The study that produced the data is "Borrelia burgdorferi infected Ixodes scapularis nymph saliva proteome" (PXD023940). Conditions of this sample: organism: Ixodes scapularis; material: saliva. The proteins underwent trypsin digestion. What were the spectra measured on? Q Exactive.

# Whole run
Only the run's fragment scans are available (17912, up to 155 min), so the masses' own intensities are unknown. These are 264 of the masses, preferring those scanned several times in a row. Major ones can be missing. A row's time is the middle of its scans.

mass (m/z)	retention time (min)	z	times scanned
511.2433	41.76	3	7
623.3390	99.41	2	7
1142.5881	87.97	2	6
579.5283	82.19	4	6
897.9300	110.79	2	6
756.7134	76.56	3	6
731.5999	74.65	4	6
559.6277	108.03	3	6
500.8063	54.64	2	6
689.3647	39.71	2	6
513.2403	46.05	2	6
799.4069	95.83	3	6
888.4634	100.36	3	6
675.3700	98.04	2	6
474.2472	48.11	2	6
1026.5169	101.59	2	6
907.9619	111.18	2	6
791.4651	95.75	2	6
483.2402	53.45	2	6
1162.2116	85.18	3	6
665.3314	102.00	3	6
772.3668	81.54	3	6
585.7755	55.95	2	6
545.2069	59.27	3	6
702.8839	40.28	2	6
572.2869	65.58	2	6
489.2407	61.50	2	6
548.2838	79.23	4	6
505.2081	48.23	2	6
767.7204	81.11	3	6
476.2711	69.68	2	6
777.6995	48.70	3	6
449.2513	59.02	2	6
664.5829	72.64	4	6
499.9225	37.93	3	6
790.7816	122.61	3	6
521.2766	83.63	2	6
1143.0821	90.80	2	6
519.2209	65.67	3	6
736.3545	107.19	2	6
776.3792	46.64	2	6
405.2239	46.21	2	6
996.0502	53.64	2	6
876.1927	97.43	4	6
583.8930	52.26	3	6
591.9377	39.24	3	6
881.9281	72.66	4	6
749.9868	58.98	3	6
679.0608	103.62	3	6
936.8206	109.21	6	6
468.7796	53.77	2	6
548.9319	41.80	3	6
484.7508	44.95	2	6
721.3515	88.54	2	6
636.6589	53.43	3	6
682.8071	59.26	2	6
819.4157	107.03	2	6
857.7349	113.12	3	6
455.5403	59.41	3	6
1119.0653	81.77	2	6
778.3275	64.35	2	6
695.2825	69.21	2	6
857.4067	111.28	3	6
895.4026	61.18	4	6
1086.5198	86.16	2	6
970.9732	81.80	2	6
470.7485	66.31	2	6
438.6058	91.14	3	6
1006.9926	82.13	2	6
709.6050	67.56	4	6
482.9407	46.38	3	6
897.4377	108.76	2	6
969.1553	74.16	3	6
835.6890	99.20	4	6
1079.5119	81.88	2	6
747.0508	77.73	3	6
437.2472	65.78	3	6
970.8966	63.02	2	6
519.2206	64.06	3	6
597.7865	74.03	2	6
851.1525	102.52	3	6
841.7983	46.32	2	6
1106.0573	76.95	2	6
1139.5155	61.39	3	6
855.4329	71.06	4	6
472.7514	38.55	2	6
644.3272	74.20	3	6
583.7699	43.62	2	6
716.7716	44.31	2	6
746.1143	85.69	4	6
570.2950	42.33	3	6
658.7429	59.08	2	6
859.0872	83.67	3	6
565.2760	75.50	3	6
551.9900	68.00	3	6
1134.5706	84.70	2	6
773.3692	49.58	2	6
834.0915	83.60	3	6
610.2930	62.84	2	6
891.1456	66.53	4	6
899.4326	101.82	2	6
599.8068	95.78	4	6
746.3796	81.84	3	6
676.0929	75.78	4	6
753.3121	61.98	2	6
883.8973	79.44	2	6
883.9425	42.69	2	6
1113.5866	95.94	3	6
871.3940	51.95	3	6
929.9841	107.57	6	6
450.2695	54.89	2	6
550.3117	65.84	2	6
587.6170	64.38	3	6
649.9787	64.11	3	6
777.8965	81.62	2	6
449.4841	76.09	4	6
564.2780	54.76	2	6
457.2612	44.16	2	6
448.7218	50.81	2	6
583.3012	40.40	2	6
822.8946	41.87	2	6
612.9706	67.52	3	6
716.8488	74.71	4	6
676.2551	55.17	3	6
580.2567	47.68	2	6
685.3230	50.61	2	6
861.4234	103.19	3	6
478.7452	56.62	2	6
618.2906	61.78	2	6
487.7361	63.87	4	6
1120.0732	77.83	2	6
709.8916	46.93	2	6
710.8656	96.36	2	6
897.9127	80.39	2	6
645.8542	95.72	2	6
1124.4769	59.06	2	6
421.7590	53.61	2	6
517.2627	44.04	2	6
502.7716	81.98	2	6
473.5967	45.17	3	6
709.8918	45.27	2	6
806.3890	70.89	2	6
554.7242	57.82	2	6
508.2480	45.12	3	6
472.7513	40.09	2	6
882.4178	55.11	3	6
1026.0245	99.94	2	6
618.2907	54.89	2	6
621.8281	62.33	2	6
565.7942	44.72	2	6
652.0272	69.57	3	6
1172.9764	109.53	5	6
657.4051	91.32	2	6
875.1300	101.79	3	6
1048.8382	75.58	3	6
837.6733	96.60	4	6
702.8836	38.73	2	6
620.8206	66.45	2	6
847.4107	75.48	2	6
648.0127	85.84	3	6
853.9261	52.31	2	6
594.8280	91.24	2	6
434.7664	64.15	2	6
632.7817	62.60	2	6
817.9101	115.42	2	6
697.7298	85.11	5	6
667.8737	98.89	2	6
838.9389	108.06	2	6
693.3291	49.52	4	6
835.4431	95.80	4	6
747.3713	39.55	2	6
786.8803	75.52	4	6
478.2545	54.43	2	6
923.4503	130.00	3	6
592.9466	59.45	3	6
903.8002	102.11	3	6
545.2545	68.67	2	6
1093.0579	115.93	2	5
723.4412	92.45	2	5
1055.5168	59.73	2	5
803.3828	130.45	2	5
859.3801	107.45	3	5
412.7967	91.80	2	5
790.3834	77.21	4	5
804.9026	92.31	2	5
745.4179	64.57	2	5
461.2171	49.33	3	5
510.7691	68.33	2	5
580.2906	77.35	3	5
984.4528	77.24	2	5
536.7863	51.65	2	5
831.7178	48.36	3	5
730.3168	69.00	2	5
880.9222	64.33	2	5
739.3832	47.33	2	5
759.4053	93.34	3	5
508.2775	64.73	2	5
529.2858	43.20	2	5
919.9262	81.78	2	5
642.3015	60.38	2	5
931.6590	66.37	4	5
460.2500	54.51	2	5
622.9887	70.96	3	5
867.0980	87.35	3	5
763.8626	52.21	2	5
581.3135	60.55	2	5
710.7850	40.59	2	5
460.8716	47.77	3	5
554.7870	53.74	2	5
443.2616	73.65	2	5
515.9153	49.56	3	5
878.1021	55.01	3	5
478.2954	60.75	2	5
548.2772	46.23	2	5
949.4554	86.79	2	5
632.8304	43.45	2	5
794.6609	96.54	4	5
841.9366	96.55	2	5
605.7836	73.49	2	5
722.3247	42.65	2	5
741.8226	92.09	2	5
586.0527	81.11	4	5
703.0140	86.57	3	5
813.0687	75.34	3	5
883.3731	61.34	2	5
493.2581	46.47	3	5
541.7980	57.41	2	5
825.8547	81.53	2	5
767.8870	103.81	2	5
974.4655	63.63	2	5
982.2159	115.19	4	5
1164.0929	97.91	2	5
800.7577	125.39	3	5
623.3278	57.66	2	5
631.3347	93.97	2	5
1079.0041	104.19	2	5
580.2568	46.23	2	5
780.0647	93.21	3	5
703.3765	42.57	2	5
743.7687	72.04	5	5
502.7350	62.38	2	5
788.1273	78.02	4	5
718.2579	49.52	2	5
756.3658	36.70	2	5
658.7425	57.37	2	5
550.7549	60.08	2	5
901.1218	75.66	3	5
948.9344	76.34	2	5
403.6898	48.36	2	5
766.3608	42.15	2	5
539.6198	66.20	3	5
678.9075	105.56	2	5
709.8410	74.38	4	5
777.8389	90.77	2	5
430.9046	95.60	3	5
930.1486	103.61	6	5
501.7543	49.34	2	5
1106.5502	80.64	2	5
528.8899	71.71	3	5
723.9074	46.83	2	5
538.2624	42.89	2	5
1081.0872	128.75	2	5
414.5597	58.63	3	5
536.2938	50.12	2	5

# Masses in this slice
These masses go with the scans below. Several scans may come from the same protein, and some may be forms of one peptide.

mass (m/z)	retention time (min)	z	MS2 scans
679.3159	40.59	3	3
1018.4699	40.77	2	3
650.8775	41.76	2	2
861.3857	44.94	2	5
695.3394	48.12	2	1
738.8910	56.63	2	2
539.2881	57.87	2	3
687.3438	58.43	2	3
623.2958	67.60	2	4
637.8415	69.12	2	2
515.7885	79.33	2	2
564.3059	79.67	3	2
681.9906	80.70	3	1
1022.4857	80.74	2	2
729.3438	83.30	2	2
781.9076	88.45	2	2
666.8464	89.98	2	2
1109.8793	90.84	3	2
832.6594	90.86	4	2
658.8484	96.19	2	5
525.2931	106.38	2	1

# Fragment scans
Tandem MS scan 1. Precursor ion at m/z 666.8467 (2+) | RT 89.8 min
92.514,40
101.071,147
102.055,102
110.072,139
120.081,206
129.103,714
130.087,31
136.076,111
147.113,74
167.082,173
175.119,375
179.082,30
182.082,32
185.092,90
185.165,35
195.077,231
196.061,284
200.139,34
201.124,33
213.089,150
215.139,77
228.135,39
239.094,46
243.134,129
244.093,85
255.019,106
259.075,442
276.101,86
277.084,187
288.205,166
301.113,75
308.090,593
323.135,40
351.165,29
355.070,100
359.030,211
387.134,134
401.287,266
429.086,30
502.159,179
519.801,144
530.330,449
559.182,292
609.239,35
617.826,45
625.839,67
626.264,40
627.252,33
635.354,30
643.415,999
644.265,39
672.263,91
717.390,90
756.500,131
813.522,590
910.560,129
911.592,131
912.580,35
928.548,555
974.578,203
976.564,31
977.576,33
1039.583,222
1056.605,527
Candidate peptides:
1. EM[Oxidation]QDGILELIR [confident, 99%]
Fragment annotation: 101.071 is imm. Q | 102.055 is a1 | 175.119 is y1 | 213.089 is b2-CH4SO | 215.139 is int. LE-CO | 243.134 is int. LE | 244.093 is int. QD | 259.075 is b2-H2O | 276.101 is int. M[Oxidation]Q | 277.084 is b2 | 288.205 is y2 | 301.113 is int. QDG | 387.134 is b3-H2O | 401.287 is y3 | 502.159 is b4-H2O | 519.801 is y9-H2O²⁺ | 530.330 is y4 | 559.182 is b5-H2O | 643.415 is y5 | 672.263 is b6-H2O | 756.500 is y6 | 813.522 is y7 | 928.548 is y8 | 1039.583 is y9-NH3 | 1056.605 is y9

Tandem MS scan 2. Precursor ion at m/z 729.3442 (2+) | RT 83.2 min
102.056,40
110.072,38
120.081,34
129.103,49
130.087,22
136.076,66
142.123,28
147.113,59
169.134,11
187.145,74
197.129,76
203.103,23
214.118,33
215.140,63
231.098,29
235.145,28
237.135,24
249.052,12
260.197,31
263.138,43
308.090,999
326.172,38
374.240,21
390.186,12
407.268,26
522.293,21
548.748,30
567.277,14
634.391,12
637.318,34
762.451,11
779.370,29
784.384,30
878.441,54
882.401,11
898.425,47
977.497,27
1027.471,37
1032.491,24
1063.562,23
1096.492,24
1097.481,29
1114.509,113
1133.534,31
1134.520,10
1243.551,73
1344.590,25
Candidate peptides:
1. LTESENFDDFLK [confident, 99%]
Fragment annotation: 102.056 is imm. E | 120.081 is imm. F | 129.103 is y1-H2O | 130.087 is y1-NH3 | 147.113 is y1 | 187.145 is a2 | 197.129 is b2-H2O | 215.140 is b2 | 260.197 is y2 | 326.172 is b3-H2O | 407.268 is y3 | 522.293 is y4 | 548.748 is y9-H2O²⁺ | 637.318 is y5 | 784.384 is y6 | 898.425 is y7 | 1027.471 is y8 | 1096.492 is y9-H2O | 1097.481 is y9-NH3 | 1114.509 is y9 | 1243.551 is y10 | 1344.590 is y11

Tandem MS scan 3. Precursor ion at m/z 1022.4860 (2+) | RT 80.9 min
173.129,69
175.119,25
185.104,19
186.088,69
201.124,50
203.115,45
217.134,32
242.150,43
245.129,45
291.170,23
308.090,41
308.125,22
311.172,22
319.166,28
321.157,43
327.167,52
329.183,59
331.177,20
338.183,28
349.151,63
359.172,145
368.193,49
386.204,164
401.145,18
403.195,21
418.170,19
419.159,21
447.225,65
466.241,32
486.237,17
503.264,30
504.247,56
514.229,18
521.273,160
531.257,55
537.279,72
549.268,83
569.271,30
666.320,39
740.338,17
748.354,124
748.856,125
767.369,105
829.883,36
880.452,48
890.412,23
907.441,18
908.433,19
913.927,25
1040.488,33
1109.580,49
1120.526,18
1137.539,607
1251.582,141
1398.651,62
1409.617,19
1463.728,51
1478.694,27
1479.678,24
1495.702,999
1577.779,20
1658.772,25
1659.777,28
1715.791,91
Candidate peptides:
1. SLQGYPFNPC[Carbamidomethyl]LTEAQYR [confident, 99%]
Fragment annotation: 173.129 is a2 | 175.119 is y1 | 186.088 is int. QG | 201.124 is b2 | 217.134 is int. PF-CO | 242.150 is int. LQ | 245.129 is int. PF | 311.172 is b3-H2O | 321.157 is y2-NH3 | 329.183 is b3 | 338.183 is y2 | 349.151 is int. QGY | 359.172 is int. PFN | 368.193 is b4-H2O | 386.204 is b4 | 466.241 is y3 | 521.273 is a5 | 531.257 is b5-H2O | 537.279 is y4 | 549.268 is b5 | 569.271 is y9²⁺ | 666.320 is y5 | 748.354 is y12²⁺ | 748.856 is y12²⁺ isotope | 767.369 is y6 | 829.883 is y13²⁺ | 880.452 is y7 | 890.412 is b8-NH3 | 907.441 is b8 | 1040.488 is y8 | 1137.539 is y9 | 1251.582 is y10 | 1398.651 is y11 | 1495.702 is y12 | 1658.772 is y13 | 1659.777 is y13 isotope | 1715.791 is y14

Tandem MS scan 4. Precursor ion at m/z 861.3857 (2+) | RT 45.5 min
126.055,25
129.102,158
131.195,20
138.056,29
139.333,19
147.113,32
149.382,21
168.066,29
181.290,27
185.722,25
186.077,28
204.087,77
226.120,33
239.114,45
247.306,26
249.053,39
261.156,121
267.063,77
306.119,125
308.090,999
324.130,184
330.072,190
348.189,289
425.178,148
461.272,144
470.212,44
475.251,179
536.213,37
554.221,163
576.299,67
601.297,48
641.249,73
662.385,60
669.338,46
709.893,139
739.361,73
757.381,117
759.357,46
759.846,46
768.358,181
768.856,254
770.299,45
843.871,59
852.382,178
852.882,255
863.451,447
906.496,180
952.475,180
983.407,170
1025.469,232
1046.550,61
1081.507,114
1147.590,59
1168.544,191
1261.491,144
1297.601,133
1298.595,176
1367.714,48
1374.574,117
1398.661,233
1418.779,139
Candidate peptides:
1. GEHTESEGGVYDISNK [confident, 99%]
Fragment annotation: 129.102 is y1-H2O | 147.113 is y1 | 239.114 is int. HT | 261.156 is y2 | 306.119 is b3-H2O | 324.130 is b3 | 348.189 is y3 | 425.178 is b4 | 461.272 is y4 | 536.213 is b5-H2O | 554.221 is b5 | 576.299 is y5 | 641.249 is b6 | 739.361 is y6 | 759.357 is y14-H2O²⁺ | 759.846 is y14-NH3²⁺ | 768.358 is y14²⁺ | 768.856 is y14²⁺ isotope | 770.299 is b7 | 852.382 is precursor-H2O²⁺ | 852.882 is precursor-NH3²⁺ | 952.475 is y9 | 983.407 is b10 | 1081.507 is y10 | 1168.544 is y11 | 1261.491 is b12 | 1297.601 is y12 | 1298.595 is y12 isotope | 1374.574 is b13

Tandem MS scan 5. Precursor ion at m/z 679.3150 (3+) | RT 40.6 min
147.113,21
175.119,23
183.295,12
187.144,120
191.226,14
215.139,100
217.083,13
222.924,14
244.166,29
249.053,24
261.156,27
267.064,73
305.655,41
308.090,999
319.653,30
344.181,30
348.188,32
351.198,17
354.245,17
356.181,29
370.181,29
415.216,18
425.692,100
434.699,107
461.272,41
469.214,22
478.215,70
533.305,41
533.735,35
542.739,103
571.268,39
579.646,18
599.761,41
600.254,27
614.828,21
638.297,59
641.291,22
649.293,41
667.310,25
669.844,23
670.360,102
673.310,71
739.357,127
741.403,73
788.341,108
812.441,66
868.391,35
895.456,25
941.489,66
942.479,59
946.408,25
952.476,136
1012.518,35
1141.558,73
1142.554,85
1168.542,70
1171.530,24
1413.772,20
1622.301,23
Relative to scan 4, the neutral mass is about 314.17 Da heavier. Recurring here: scan 4's y1, y2, y3, y4, y9 and y11. Shifted by that mass: scan 4's b3 to 638.297 (b6 here), b4 to 739.357 (b7 here), b5 to 868.391 (b8 here).
Candidate peptides:
1. GTRGEHTESEGGVYDISNK [confident, 99%]
Fragment annotation: 147.113 is y1 | 261.156 is y2 | 319.653 is b6²⁺ | 348.188 is y3 | 370.181 is b7²⁺ | 425.692 is b8-H2O²⁺ | 434.699 is b8²⁺ | 461.272 is y4 | 469.214 is b9-H2O²⁺ | 478.215 is b9²⁺ | 533.735 is b10-H2O²⁺ | 542.739 is b10²⁺ | 599.761 is b12²⁺ | 638.297 is b6 | 649.293 is b13²⁺ | 673.310 is precursor-H2O³⁺ | 739.357 is b7 | 788.341 is b15²⁺ | 868.391 is b8 | 895.456 is y8 | 952.476 is y9 | 1168.542 is y11
Probably mixed in: TLEAEAAHGTVTR (2+), giving 175.119 is y1 | 215.139 is b2 | 344.181 is b3 | 533.305 is y5 | 670.360 is y6 | 741.403 is y7 | 812.441 is y8 | 1012.518 is y10 | 1141.558 is y11

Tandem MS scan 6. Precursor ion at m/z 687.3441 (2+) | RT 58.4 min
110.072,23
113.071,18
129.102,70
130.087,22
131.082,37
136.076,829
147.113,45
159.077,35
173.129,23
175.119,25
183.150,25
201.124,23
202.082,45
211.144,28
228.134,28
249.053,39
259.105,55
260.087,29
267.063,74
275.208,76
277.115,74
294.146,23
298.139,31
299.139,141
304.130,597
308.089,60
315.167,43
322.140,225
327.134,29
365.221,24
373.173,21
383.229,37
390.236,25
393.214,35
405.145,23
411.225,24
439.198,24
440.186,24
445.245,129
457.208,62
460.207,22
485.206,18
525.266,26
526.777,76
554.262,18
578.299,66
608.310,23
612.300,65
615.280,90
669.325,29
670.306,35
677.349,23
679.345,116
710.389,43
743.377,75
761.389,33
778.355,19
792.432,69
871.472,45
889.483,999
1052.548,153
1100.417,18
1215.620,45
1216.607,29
Candidate peptides:
1. GTYYPLTGMDKK [confident, 99%]
Fragment annotation: 129.102 is y1-H2O | 130.087 is y1-NH3 | 131.082 is a2 | 136.076 is imm. Y | 147.113 is y1 | 159.077 is b2 | 183.150 is int. PL-CO | 211.144 is int. PL | 275.208 is y2 | 294.146 is a3 | 299.139 is int. YY-CO | 304.130 is b3-H2O | 322.140 is b3 | 327.134 is int. YY | 390.236 is y3 | 405.145 is int. TGMD | 445.245 is y8²⁺ | 457.208 is a4 | 485.206 is b4 | 526.777 is y9²⁺ | 578.299 is y5 | 608.310 is y10²⁺ | 615.280 is int. PLTGMD | 679.345 is y6 | 792.432 is y7 | 871.472 is y8-H2O | 889.483 is y8 | 1052.548 is y9 | 1215.620 is y10

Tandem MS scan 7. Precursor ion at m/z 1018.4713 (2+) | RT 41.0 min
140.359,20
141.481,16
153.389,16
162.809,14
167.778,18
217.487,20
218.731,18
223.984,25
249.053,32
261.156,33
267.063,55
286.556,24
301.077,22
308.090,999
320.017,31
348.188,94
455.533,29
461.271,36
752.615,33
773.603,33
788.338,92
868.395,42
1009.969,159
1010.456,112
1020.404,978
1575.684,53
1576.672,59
Same neutral mass as scan 5, at another charge and at about the same time. Shared peaks include that scan's b8, b15²⁺, y2, y3 and y4.
Candidate peptides:
1. GTRGEHTESEGGVYDISNK [possible, 60%]
Fragment annotation: 261.156 is y2 | 348.188 is y3 | 461.271 is y4 | 788.338 is b15²⁺ | 868.395 is b8

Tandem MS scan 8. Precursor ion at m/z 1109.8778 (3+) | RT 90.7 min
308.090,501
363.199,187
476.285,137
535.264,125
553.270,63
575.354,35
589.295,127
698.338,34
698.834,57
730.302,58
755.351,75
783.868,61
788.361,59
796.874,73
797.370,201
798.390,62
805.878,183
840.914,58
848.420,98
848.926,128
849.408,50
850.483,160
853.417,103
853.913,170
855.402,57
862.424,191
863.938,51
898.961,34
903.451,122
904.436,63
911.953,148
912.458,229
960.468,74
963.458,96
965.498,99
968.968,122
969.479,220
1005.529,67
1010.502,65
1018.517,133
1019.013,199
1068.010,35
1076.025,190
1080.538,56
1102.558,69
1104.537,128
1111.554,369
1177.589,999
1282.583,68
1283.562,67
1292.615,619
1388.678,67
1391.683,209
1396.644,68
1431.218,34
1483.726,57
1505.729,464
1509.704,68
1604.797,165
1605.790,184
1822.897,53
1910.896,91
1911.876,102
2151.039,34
Candidate peptides:
1. ATDKHPPTDFGDLNTLVNVDPDDQFVISTR [confident, 99%]
Fragment annotation: 363.199 is y3 | 476.285 is y4 | 535.264 is b5-H2O | 553.270 is b5 | 575.354 is y5 | 589.295 is y10²⁺ | 698.338 is b13²⁺ | 698.834 is b13²⁺ isotope | 755.351 is b14²⁺ | 796.874 is b15-H2O²⁺ | 797.370 is b15-NH3²⁺ | 805.878 is b15²⁺ | 848.420 is b8 | 850.483 is y7 | 853.417 is b16-H2O²⁺ | 853.913 is b16-NH3²⁺ | 862.424 is b16²⁺ | 903.451 is b17-NH3²⁺ | 911.953 is b17²⁺ | 912.458 is b17²⁺ isotope | 960.468 is b18-NH3²⁺ | 963.458 is b9 | 965.498 is y8 | 968.968 is b18²⁺ | 1018.517 is b19²⁺ | 1019.013 is b19²⁺ isotope | 1076.025 is b20²⁺ | 1080.538 is y9 | 1177.589 is y10 | 1282.583 is b12 | 1292.615 is y11 | 1391.683 is y12 | 1505.729 is y13 | 1509.704 is b14 | 1604.797 is y14 | 1605.790 is y14 isotope | 1822.897 is b17 | 2151.039 is b20

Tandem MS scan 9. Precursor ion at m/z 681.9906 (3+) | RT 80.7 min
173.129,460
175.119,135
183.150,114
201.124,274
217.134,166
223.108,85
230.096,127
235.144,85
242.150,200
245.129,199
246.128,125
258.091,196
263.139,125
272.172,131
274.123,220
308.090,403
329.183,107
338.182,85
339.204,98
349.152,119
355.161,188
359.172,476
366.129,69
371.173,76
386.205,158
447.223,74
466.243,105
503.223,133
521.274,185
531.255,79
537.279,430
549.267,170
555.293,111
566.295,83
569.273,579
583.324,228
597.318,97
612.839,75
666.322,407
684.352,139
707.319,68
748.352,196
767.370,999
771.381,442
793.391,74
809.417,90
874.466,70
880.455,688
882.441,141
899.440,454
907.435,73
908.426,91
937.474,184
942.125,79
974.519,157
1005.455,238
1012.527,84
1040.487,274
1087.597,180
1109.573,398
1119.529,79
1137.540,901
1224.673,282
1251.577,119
Same neutral mass as scan 3, in a different charge state and at about the same time. Shared peaks include scan 3's y5, y6, y7, y8, y9, y9²⁺, y10 and y12²⁺.
Candidate peptides:
1. SLQGYPFNPC[Carbamidomethyl]LTEAQYR [confident, 99%]
Fragment annotation: 173.129 is a2 | 175.119 is y1 | 201.124 is b2 | 217.134 is int. PF-CO | 230.096 is int. PC[Carbamidomethyl]-CO | 242.150 is int. LQ | 245.129 is int. PF | 246.128 is int. C[Carbamidomethyl]L-CO | 258.091 is int. PC[Carbamidomethyl] | 274.123 is int. C[Carbamidomethyl]L | 329.183 is b3 | 338.182 is y2 | 349.152 is int. QGY | 359.172 is int. PFN | 371.173 is int. PC[Carbamidomethyl]L | 386.205 is b4 | 466.243 is y3 | 521.274 is a5 | 531.255 is b5-H2O | 537.279 is y4 | 549.267 is b5 | 569.273 is y9²⁺ | 666.322 is y5 | 748.352 is y12²⁺ | 767.370 is y6 | 793.391 is b7 | 880.455 is y7 | 907.435 is b8 | 1040.487 is y8 | 1119.529 is y9-H2O | 1137.540 is y9 | 1251.577 is y10

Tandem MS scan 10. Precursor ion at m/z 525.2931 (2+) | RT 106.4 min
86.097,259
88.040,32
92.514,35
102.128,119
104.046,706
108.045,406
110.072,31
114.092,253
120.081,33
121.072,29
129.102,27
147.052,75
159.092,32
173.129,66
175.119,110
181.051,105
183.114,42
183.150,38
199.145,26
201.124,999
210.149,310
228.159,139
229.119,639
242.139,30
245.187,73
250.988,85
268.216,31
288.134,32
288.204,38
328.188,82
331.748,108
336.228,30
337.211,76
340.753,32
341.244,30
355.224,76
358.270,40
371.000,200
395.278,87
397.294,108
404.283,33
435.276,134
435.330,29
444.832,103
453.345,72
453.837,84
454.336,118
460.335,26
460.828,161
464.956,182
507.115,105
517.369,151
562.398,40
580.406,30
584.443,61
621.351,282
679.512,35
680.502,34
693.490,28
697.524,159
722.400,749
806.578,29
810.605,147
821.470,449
Candidate peptides:
1. DLVTWFIR [confident, 99%]
Fragment annotation: 86.097 is imm. L/I | 88.040 is a1 | 120.081 is imm. F | 159.092 is imm. W | 175.119 is y1 | 201.124 is a2 | 229.119 is b2 | 288.134 is int. TW | 288.204 is y2 | 328.188 is b3 | 435.276 is y3 | 621.351 is y4 | 722.400 is y5 | 821.470 is y6

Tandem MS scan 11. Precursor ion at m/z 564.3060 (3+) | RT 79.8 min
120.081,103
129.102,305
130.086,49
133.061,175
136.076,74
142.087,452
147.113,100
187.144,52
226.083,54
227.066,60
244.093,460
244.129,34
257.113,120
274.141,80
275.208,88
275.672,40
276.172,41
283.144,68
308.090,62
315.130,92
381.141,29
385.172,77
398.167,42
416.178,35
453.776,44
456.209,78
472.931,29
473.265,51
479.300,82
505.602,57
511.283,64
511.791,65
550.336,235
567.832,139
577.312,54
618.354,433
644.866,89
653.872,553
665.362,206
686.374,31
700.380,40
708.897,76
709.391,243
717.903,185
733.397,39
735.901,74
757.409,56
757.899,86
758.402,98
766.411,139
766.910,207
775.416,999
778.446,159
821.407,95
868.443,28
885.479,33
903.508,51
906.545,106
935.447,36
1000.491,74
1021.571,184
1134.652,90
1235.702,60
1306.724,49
Candidate peptides:
1. [Acetyl]-VDQATLDKLDAGFKK [confident, 99%]
Fragment annotation: 120.081 is imm. F | 129.102 is y1-H2O | 130.086 is y1-NH3 | 142.087 is b1 | 147.113 is y1 | 244.093 is int. DQ | 244.129 is int. DK | 257.113 is b2 | 275.208 is y2 | 275.672 is y5²⁺ | 276.172 is int. FK | 315.130 is int. DQA | 385.172 is b3 | 416.178 is int. DQAT | 453.776 is y8²⁺ | 456.209 is b4 | 479.300 is y4 | 511.283 is y9²⁺ | 550.336 is y5 | 567.832 is y10²⁺ | 618.354 is y11²⁺ | 644.866 is y12-H2O²⁺ | 653.872 is y12²⁺ | 665.362 is y6 | 708.897 is y13-H2O²⁺ | 709.391 is y13-NH3²⁺ | 717.903 is y13²⁺ | 766.411 is y14-H2O²⁺ | 766.910 is y14-NH3²⁺ | 775.416 is y14²⁺ | 778.446 is y7 | 906.545 is y8 | 1021.571 is y9 | 1134.652 is y10 | 1235.702 is y11

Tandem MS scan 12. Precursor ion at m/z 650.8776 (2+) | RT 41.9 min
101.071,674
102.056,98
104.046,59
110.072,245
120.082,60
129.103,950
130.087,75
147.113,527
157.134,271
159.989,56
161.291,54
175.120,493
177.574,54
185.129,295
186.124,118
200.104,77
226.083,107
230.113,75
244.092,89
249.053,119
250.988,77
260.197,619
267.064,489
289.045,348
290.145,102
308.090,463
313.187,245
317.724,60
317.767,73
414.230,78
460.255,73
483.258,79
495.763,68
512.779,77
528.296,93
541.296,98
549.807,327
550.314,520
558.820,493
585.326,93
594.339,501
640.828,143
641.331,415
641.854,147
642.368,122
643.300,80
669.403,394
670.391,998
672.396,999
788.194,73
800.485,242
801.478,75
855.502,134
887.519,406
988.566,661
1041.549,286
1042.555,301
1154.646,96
Candidate peptides:
1. LAQTSKPSVELK [confident, 99%]
Fragment annotation: 101.071 is imm. Q | 102.056 is imm. E | 129.103 is y1-H2O | 130.087 is y1-NH3 | 147.113 is y1 | 157.134 is a2 | 185.129 is b2 | 200.104 is int. AQ | 230.113 is int. QT | 260.197 is y2 | 313.187 is b3 | 414.230 is b4 | 483.258 is b5-H2O | 512.779 is b10-NH3²⁺ | 549.807 is y10-H2O²⁺ | 558.820 is y10²⁺ | 585.326 is y11-H2O²⁺ | 594.339 is y11²⁺ | 642.368 is precursor-NH3²⁺ | 672.396 is y6 | 800.485 is y7 | 887.519 is y8 | 988.566 is y9 | 1041.549 is b10 | 1042.555 is b10 isotope | 1154.646 is b11

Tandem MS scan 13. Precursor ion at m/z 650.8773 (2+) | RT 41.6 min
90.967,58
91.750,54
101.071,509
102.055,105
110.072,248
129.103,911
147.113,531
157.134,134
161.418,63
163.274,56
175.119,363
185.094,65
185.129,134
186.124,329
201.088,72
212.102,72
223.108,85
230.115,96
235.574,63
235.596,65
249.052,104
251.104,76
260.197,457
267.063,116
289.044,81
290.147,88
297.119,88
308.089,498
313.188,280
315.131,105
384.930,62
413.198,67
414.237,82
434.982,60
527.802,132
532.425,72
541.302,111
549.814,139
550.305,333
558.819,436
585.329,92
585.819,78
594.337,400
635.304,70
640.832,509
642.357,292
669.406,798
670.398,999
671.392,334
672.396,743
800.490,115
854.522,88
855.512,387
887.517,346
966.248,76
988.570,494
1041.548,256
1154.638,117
The same precursor as scan 12 and at about the same time. Recurring here: that scan's y1, y2, y6, y7, y8, y9, y10²⁺ and y11²⁺.
Candidate peptides:
1. LAQTSKPSVELK [confident, 99%]
Fragment annotation: 101.071 is imm. Q | 102.055 is imm. E | 129.103 is y1-H2O | 147.113 is y1 | 157.134 is a2 | 185.094 is int. PS | 185.129 is b2 | 212.102 is int. QT-H2O | 230.115 is int. QT | 260.197 is y2 | 313.188 is b3 | 414.237 is b4 | 549.814 is y10-H2O²⁺ | 550.305 is y10-NH3²⁺ | 558.819 is y10²⁺ | 585.329 is y11-H2O²⁺ | 585.819 is y11-NH3²⁺ | 594.337 is y11²⁺ | 642.357 is precursor-NH3²⁺ | 672.396 is y6 | 800.490 is y7 | 887.517 is y8 | 988.570 is y9 | 1041.548 is b10 | 1154.638 is b11

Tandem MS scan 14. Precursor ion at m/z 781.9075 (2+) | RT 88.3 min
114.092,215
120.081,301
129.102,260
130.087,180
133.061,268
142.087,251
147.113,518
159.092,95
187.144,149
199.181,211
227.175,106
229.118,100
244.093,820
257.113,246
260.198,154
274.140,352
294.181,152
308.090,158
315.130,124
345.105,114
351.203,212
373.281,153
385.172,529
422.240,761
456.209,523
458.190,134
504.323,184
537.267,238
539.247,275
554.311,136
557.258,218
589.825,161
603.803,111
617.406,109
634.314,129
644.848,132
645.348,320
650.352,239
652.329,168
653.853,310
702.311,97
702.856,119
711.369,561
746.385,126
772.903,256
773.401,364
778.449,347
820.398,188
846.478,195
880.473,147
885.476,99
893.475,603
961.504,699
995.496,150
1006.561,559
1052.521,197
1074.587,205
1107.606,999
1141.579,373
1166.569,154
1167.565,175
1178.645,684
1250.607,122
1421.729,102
Relative to scan 11, the neutral mass is about 128.10 Da lighter. Shared peaks include that scan's b1, b2, b3, b4 and y1. Shifted by that mass: scan 11's y4 to 351.203 (y3 here), y5 to 422.240 (y4 here), y6 to 537.267 (y5 here), y7 to 650.352 (y6 here), y8 to 778.449 (y7 here).
Candidate peptides:
1. [Acetyl]-VDQATLDKLDAGFK [confident, 99%]
Fragment annotation: 114.092 is a1 | 120.081 is imm. F | 129.102 is y1-H2O | 130.087 is y1-NH3 | 142.087 is b1 | 147.113 is y1 | 229.118 is a2 | 244.093 is int. DQ | 257.113 is b2 | 294.181 is y2 | 315.130 is int. DQA | 351.203 is y3 | 385.172 is b3 | 422.240 is y4 | 456.209 is b4 | 537.267 is y5 | 539.247 is b5-H2O | 554.311 is y10²⁺ | 557.258 is b5 | 589.825 is y11²⁺ | 644.848 is y12-H2O²⁺ | 645.348 is y12-NH3²⁺ | 650.352 is y6 | 652.329 is b6-H2O | 653.853 is y12²⁺ | 702.856 is y13-NH3²⁺ | 711.369 is y13²⁺ | 772.903 is precursor-H2O²⁺ | 773.401 is precursor-NH3²⁺ | 778.449 is y7 | 893.475 is y8 | 1006.561 is y9 | 1107.606 is y10 | 1141.579 is b10 | 1178.645 is y11 | 1421.729 is y13

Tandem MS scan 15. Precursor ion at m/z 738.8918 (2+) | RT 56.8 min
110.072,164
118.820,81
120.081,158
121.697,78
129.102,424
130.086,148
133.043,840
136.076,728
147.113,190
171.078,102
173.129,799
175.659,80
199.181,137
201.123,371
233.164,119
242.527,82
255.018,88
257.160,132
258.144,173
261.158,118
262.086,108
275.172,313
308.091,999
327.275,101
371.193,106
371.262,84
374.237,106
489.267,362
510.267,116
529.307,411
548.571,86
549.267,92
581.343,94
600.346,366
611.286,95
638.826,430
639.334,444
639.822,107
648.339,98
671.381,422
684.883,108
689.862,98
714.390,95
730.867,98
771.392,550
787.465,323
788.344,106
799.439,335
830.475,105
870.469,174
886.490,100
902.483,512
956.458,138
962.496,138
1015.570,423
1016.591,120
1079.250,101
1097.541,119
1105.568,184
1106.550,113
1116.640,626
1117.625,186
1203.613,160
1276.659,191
Candidate peptides:
1. SLC[Carbamidomethyl]TLDGDKLVQK [confident, 99%]
Fragment annotation: 129.102 is y1-H2O | 130.086 is y1-NH3 | 133.043 is imm. C(cam) | 147.113 is y1 | 173.129 is a2 | 201.123 is b2 | 257.160 is y2-H2O | 258.144 is y2-NH3 | 275.172 is y2 | 374.237 is y3 | 638.826 is y11²⁺ | 639.334 is y11²⁺ isotope | 787.465 is y7 | 902.483 is y8 | 1015.570 is y9 | 1116.640 is y10 | 1276.659 is y11

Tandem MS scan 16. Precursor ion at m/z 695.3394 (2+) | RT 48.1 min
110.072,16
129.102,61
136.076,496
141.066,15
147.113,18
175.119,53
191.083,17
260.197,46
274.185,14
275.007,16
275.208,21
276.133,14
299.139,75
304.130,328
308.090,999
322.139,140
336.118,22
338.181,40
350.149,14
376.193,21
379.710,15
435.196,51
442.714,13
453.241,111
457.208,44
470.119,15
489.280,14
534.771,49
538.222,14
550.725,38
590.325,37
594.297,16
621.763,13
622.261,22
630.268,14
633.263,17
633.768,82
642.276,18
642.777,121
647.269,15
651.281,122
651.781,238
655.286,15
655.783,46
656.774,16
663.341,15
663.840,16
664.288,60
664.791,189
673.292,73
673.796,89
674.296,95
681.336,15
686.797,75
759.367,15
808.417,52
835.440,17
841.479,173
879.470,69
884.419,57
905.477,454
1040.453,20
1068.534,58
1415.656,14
Compared with scan 6, the neutral mass is about 15.99 Da heavier. Shared peaks include that scan's b3, y1 and y2. Moved by the same mass, divided by the ion's charge: scan 6's y5 to 594.297, y7 to 808.417, y8 to 905.477, y8²⁺ to 453.241, y9 to 1068.534.
Candidate peptides:
1. GTYYPLTGM[Oxidation]DKK [confident, 99%]
Fragment annotation: 129.102 is y1-H2O | 136.076 is imm. Y | 141.066 is b2-H2O | 147.113 is y1 | 275.208 is y2 | 304.130 is b3-H2O | 322.139 is b3 | 453.241 is y8²⁺ | 534.771 is y9²⁺ | 594.297 is y5 | 663.341 is precursor-CH4SO²⁺ | 663.840 is precursor-CH4SO²⁺ isotope | 808.417 is y7 | 841.479 is y8-CH4SO | 905.477 is y8 | 1068.534 is y9

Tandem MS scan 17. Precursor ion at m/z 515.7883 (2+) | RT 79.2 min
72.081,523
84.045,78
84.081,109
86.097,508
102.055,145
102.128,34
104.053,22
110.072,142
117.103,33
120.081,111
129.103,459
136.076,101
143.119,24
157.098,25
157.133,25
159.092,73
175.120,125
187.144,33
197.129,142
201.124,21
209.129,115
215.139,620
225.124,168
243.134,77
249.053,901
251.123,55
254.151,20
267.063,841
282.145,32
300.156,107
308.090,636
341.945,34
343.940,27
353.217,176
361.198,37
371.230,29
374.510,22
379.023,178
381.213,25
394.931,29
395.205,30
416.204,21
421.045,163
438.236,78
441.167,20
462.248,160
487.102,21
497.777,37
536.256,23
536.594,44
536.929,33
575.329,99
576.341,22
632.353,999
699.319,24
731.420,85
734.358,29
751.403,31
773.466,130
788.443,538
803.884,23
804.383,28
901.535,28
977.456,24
Candidate peptides:
1. ELGVGLTWR [confident, 99%]
Fragment annotation: 72.081 is imm. V | 84.045 is imm. E-H2O | 86.097 is imm. L/I | 102.055 is a1 | 129.103 is int. GV-CO | 157.098 is int. GV | 159.092 is imm. W | 175.120 is y1 | 215.139 is a2 | 225.124 is b2-H2O | 243.134 is b2 | 282.145 is b3-H2O | 300.156 is b3 | 361.198 is y2 | 371.230 is int. VGLT | 381.213 is b4-H2O | 438.236 is b5-H2O | 462.248 is y3 | 575.329 is y4 | 632.353 is y5 | 731.420 is y6 | 788.443 is y7 | 901.535 is y8

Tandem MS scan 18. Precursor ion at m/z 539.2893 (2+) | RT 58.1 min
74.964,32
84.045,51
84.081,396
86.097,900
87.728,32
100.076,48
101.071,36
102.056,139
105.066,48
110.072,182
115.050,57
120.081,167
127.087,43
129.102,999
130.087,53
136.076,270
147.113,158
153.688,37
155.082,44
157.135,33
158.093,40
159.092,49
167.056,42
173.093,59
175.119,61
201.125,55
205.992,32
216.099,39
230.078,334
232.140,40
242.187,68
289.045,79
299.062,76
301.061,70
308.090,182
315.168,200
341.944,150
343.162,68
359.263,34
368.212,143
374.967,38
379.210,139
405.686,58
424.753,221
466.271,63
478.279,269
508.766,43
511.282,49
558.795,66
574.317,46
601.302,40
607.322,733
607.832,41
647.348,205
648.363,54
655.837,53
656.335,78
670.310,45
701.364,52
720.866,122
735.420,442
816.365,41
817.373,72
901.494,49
Candidate peptides:
1. GGDLKEVFGR [confident, 99%]
Fragment annotation: 84.045 is imm. E-H2O | 84.081 is imm. K-NH3 | 86.097 is imm. L/I | 102.056 is imm. E | 115.050 is b2 | 120.081 is imm. F | 158.093 is y1-NH3 | 175.119 is y1 | 230.078 is b3 | 232.140 is y2 | 242.187 is int. LK | 315.168 is a4 | 343.162 is b4 | 368.212 is y6²⁺ | 379.210 is y3 | 424.753 is y7²⁺ | 478.279 is y4 | 607.322 is y5 | 735.420 is y6

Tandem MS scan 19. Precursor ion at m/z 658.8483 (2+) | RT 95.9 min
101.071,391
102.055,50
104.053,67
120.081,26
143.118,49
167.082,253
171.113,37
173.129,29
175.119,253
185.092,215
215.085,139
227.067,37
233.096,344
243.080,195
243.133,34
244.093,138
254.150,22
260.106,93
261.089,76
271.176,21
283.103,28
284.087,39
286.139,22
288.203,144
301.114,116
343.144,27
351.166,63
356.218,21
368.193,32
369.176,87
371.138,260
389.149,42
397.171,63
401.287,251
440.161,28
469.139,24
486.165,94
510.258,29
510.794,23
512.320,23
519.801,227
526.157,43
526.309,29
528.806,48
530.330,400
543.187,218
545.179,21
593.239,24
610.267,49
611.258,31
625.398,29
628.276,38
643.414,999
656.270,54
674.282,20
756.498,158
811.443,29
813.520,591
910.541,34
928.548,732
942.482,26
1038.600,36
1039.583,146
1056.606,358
Compared with scan 1, the neutral mass is about 16.00 Da lighter. The peaks in common include that scan's y2, y3, y4, y5, y6, y7, y8 and y9. Moved by the same mass: scan 1's b2 to 261.089.
Candidate peptides:
1. EMQDGILELIR [confident, 99%]
Fragment annotation: 101.071 is imm. Q | 102.055 is a1 | 104.053 is imm. M | 143.118 is int. GI-CO | 171.113 is int. GI | 175.119 is y1 | 233.096 is a2 | 243.080 is b2-H2O | 243.133 is int. LE | 244.093 is int. QD | 260.106 is int. MQ | 261.089 is b2 | 271.176 is y2-NH3 | 286.139 is int. DGI | 288.203 is y2 | 301.114 is int. QDG | 356.218 is int. ILE | 371.138 is b3-H2O | 389.149 is b3 | 401.287 is y3 | 486.165 is b4-H2O | 512.320 is y4-H2O | 519.801 is y9-H2O²⁺ | 528.806 is y9²⁺ | 530.330 is y4 | 543.187 is b5-H2O | 625.398 is y5-H2O | 643.414 is y5 | 656.270 is b6-H2O | 674.282 is b6 | 756.498 is y6 | 813.520 is y7 | 910.541 is y8-H2O | 928.548 is y8 | 1038.600 is y9-H2O | 1039.583 is y9-NH3 | 1056.606 is y9

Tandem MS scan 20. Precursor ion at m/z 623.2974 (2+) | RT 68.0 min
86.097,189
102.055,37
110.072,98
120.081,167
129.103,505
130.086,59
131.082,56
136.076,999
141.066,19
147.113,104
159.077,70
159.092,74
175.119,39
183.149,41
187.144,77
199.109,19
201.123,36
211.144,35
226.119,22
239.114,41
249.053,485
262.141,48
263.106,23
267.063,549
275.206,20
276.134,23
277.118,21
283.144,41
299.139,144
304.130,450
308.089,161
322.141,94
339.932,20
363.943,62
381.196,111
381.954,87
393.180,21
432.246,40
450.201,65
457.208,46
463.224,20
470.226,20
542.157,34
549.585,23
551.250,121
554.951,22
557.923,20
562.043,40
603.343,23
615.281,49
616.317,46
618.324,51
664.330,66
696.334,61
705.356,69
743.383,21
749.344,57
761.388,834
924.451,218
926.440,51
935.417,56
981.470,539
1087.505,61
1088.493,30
Compared with scan 6, the neutral mass is about 128.09 Da lighter. The peaks in common include scan 6's b2, b3 and y1. Moved by the same mass: scan 6's y3 to 262.141 (y2 here), y5 to 450.201 (y4 here), y6 to 551.250 (y5 here), y7 to 664.330 (y6 here), y8 to 761.388 (y7 here).
Candidate peptides:
1. GTYYPLTGMDK [confident, 99%]
Fragment annotation: 86.097 is imm. L/I | 129.103 is y1-H2O | 130.086 is y1-NH3 | 131.082 is a2 | 136.076 is imm. Y | 141.066 is b2-H2O | 147.113 is y1 | 159.077 is b2 | 183.149 is int. PL-CO | 211.144 is int. PL | 262.141 is y2 | 304.130 is b3-H2O | 322.141 is b3 | 381.196 is y7²⁺ | 393.180 is y3 | 450.201 is y4 | 551.250 is y5 | 615.281 is int. PLTGMD | 664.330 is y6 | 743.383 is y7-H2O | 761.388 is y7 | 924.451 is y8 | 1087.505 is y9

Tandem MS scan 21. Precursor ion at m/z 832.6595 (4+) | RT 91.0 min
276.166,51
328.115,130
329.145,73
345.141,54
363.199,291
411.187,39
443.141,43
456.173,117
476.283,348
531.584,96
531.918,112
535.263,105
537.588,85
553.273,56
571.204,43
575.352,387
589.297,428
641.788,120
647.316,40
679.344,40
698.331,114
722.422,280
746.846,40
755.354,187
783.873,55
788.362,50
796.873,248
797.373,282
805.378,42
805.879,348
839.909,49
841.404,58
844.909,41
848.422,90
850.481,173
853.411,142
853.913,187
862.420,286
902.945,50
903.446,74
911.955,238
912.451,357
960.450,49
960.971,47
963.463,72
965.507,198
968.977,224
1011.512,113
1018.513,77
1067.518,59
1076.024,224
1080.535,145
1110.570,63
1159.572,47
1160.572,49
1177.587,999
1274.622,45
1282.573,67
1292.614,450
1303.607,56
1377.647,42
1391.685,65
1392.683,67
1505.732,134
The same neutral mass as scan 8, in a different charge state and at about the same time. Shared peaks include that scan's y7, y8, y9, y10, y10²⁺, y11, y12 and y13.
Candidate peptides:
1. ATDKHPPTDFGDLNTLVNVDPDDQFVISTR [confident, 99%]
Fragment annotation: 276.166 is y2 | 328.115 is int. DPD | 329.145 is int. NVD | 363.199 is y3 | 411.187 is int. PPTD | 443.141 is int. DPDD | 456.173 is int. PDDQ | 476.283 is y4 | 535.263 is b5-H2O | 537.588 is b15³⁺ | 553.273 is b5 | 575.352 is y5 | 589.297 is y10²⁺ | 641.788 is b12²⁺ | 679.344 is b19³⁺ | 698.331 is b13²⁺ | 722.422 is y6 | 746.846 is b14-NH3²⁺ | 755.354 is b14²⁺ | 796.873 is b15-H2O²⁺ | 797.373 is b15-H2O²⁺ isotope | 805.879 is b15²⁺ | 848.422 is b8 | 850.481 is y7 | 853.411 is b16-H2O²⁺ | 853.913 is b16-NH3²⁺ | 862.420 is b16²⁺ | 902.945 is b17-H2O²⁺ | 903.446 is b17-NH3²⁺ | 911.955 is b17²⁺ | 912.451 is b17²⁺ isotope | 963.463 is b9 | 965.507 is y8 | 968.977 is b18²⁺ | 1018.513 is b19²⁺ | 1067.518 is b20-NH3²⁺ | 1076.024 is b20²⁺ | 1080.535 is y9 | 1159.572 is y10-H2O | 1160.572 is y10-H2O isotope | 1177.587 is y10 | 1282.573 is b12 | 1292.614 is y11 | 1303.607 is b24²⁺ | 1377.647 is b13-H2O | 1391.685 is y12 | 1392.683 is y12 isotope | 1505.732 is y13

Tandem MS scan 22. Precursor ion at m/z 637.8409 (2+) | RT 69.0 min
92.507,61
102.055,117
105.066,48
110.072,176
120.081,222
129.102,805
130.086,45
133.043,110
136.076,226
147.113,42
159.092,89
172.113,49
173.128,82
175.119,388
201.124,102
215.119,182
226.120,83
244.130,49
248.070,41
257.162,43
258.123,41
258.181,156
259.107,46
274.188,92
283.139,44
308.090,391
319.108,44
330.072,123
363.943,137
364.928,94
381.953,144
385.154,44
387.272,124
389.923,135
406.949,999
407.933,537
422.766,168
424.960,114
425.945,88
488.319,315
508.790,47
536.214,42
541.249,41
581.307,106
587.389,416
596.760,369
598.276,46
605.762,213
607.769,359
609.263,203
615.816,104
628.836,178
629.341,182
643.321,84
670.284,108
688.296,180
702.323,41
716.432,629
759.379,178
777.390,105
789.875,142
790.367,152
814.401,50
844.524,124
Candidate peptides:
1. [Gln->pyro-Glu]-QFGDKEVTIVR [confident, 99%]
Fragment annotation: 102.055 is imm. E | 120.081 is imm. F | 175.119 is y1 | 257.162 is y2-NH3 | 259.107 is b2 | 274.188 is y2 | 387.272 is y3 | 422.766 is y7²⁺ | 488.319 is y4 | 508.790 is y9²⁺ | 587.389 is y5 | 628.836 is precursor-H2O²⁺ | 629.341 is precursor-H2O²⁺ isotope | 670.284 is b6-H2O | 688.296 is b6 | 716.432 is y6 | 844.524 is y7

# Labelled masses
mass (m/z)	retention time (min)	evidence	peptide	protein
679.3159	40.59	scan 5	GTRGEHTESEGGVYDISNK	Arginine kinase (A0A4D5RY41)
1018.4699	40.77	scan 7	GTRGEHTESEGGVYDISNK (uncertain)	Arginine kinase (A0A4D5RY41), if the peptide is right
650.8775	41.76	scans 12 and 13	LAQTSKPSVELK	Fatty acid-binding protein (B7QMW0)
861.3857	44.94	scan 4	GEHTESEGGVYDISNK	Arginine kinase (A0A4D5RY41)
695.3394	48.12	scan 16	GTYYPLTGM[Oxidation]DKK	Arginine kinase (A0A4D5RY41)
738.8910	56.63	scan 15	SLC[Carbamidomethyl]TLDGDKLVQK	Fatty acid-binding protein (B7QMW0)
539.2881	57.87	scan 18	GGDLKEVFGR	Arginine kinase (A0A4D5RY41)
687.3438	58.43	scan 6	GTYYPLTGMDKK	Arginine kinase (A0A4D5RY41)
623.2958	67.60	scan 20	GTYYPLTGMDK	Arginine kinase (A0A4D5RY41)
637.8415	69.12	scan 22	[Gln->pyro-Glu]-QFGDKEVTIVR	Fatty acid-binding protein (B7QMW0)
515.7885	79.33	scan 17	ELGVGLTWR	Fatty acid-binding protein (B7QMW0)
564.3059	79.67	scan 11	[Acetyl]-VDQATLDKLDAGFKK	Arginine kinase (A0A4D5RY41)
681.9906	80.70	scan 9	SLQGYPFNPC[Carbamidomethyl]LTEAQYR	Arginine kinase (A0A4D5RY41)
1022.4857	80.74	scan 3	SLQGYPFNPC[Carbamidomethyl]LTEAQYR	Arginine kinase (A0A4D5RY41)
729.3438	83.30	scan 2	LTESENFDDFLK	Fatty acid-binding protein (B7QMW0)
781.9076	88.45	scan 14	[Acetyl]-VDQATLDKLDAGFK	Arginine kinase (A0A4D5RY41)
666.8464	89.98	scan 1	EM[Oxidation]QDGILELIR	Arginine kinase (A0A4D5RY41)
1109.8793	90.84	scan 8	ATDKHPPTDFGDLNTLVNVDPDDQFVISTR	Arginine kinase (A0A4D5RY41)
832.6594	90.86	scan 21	ATDKHPPTDFGDLNTLVNVDPDDQFVISTR	Arginine kinase (A0A4D5RY41)
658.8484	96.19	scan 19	EMQDGILELIR	Arginine kinase (A0A4D5RY41)
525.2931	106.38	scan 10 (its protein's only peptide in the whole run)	DLVTWFIR	Alpha-macroglobulin, putative (B7PXK7) (rests on one peptide)

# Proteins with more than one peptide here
- Scans 1, 3, 4, 5, 6, 8, 9, 11, 14, 16, 18, 19, 20 and 21: 10 peptides of Arginine kinase (A0A4D5RY41). These scans cover residues 2-16, 95-124, 130-146, 165-176, 236-245, 310-328 and 341-351 of its 356 residues. Scan 7 may belong here too.
- Scans 2, 12, 13, 15, 17 and 22: 5 peptides of Fatty acid-binding protein (8043635, B7QMW0). These scans cover residues 11-31, 33-44 and 83-106 of its 132 residues.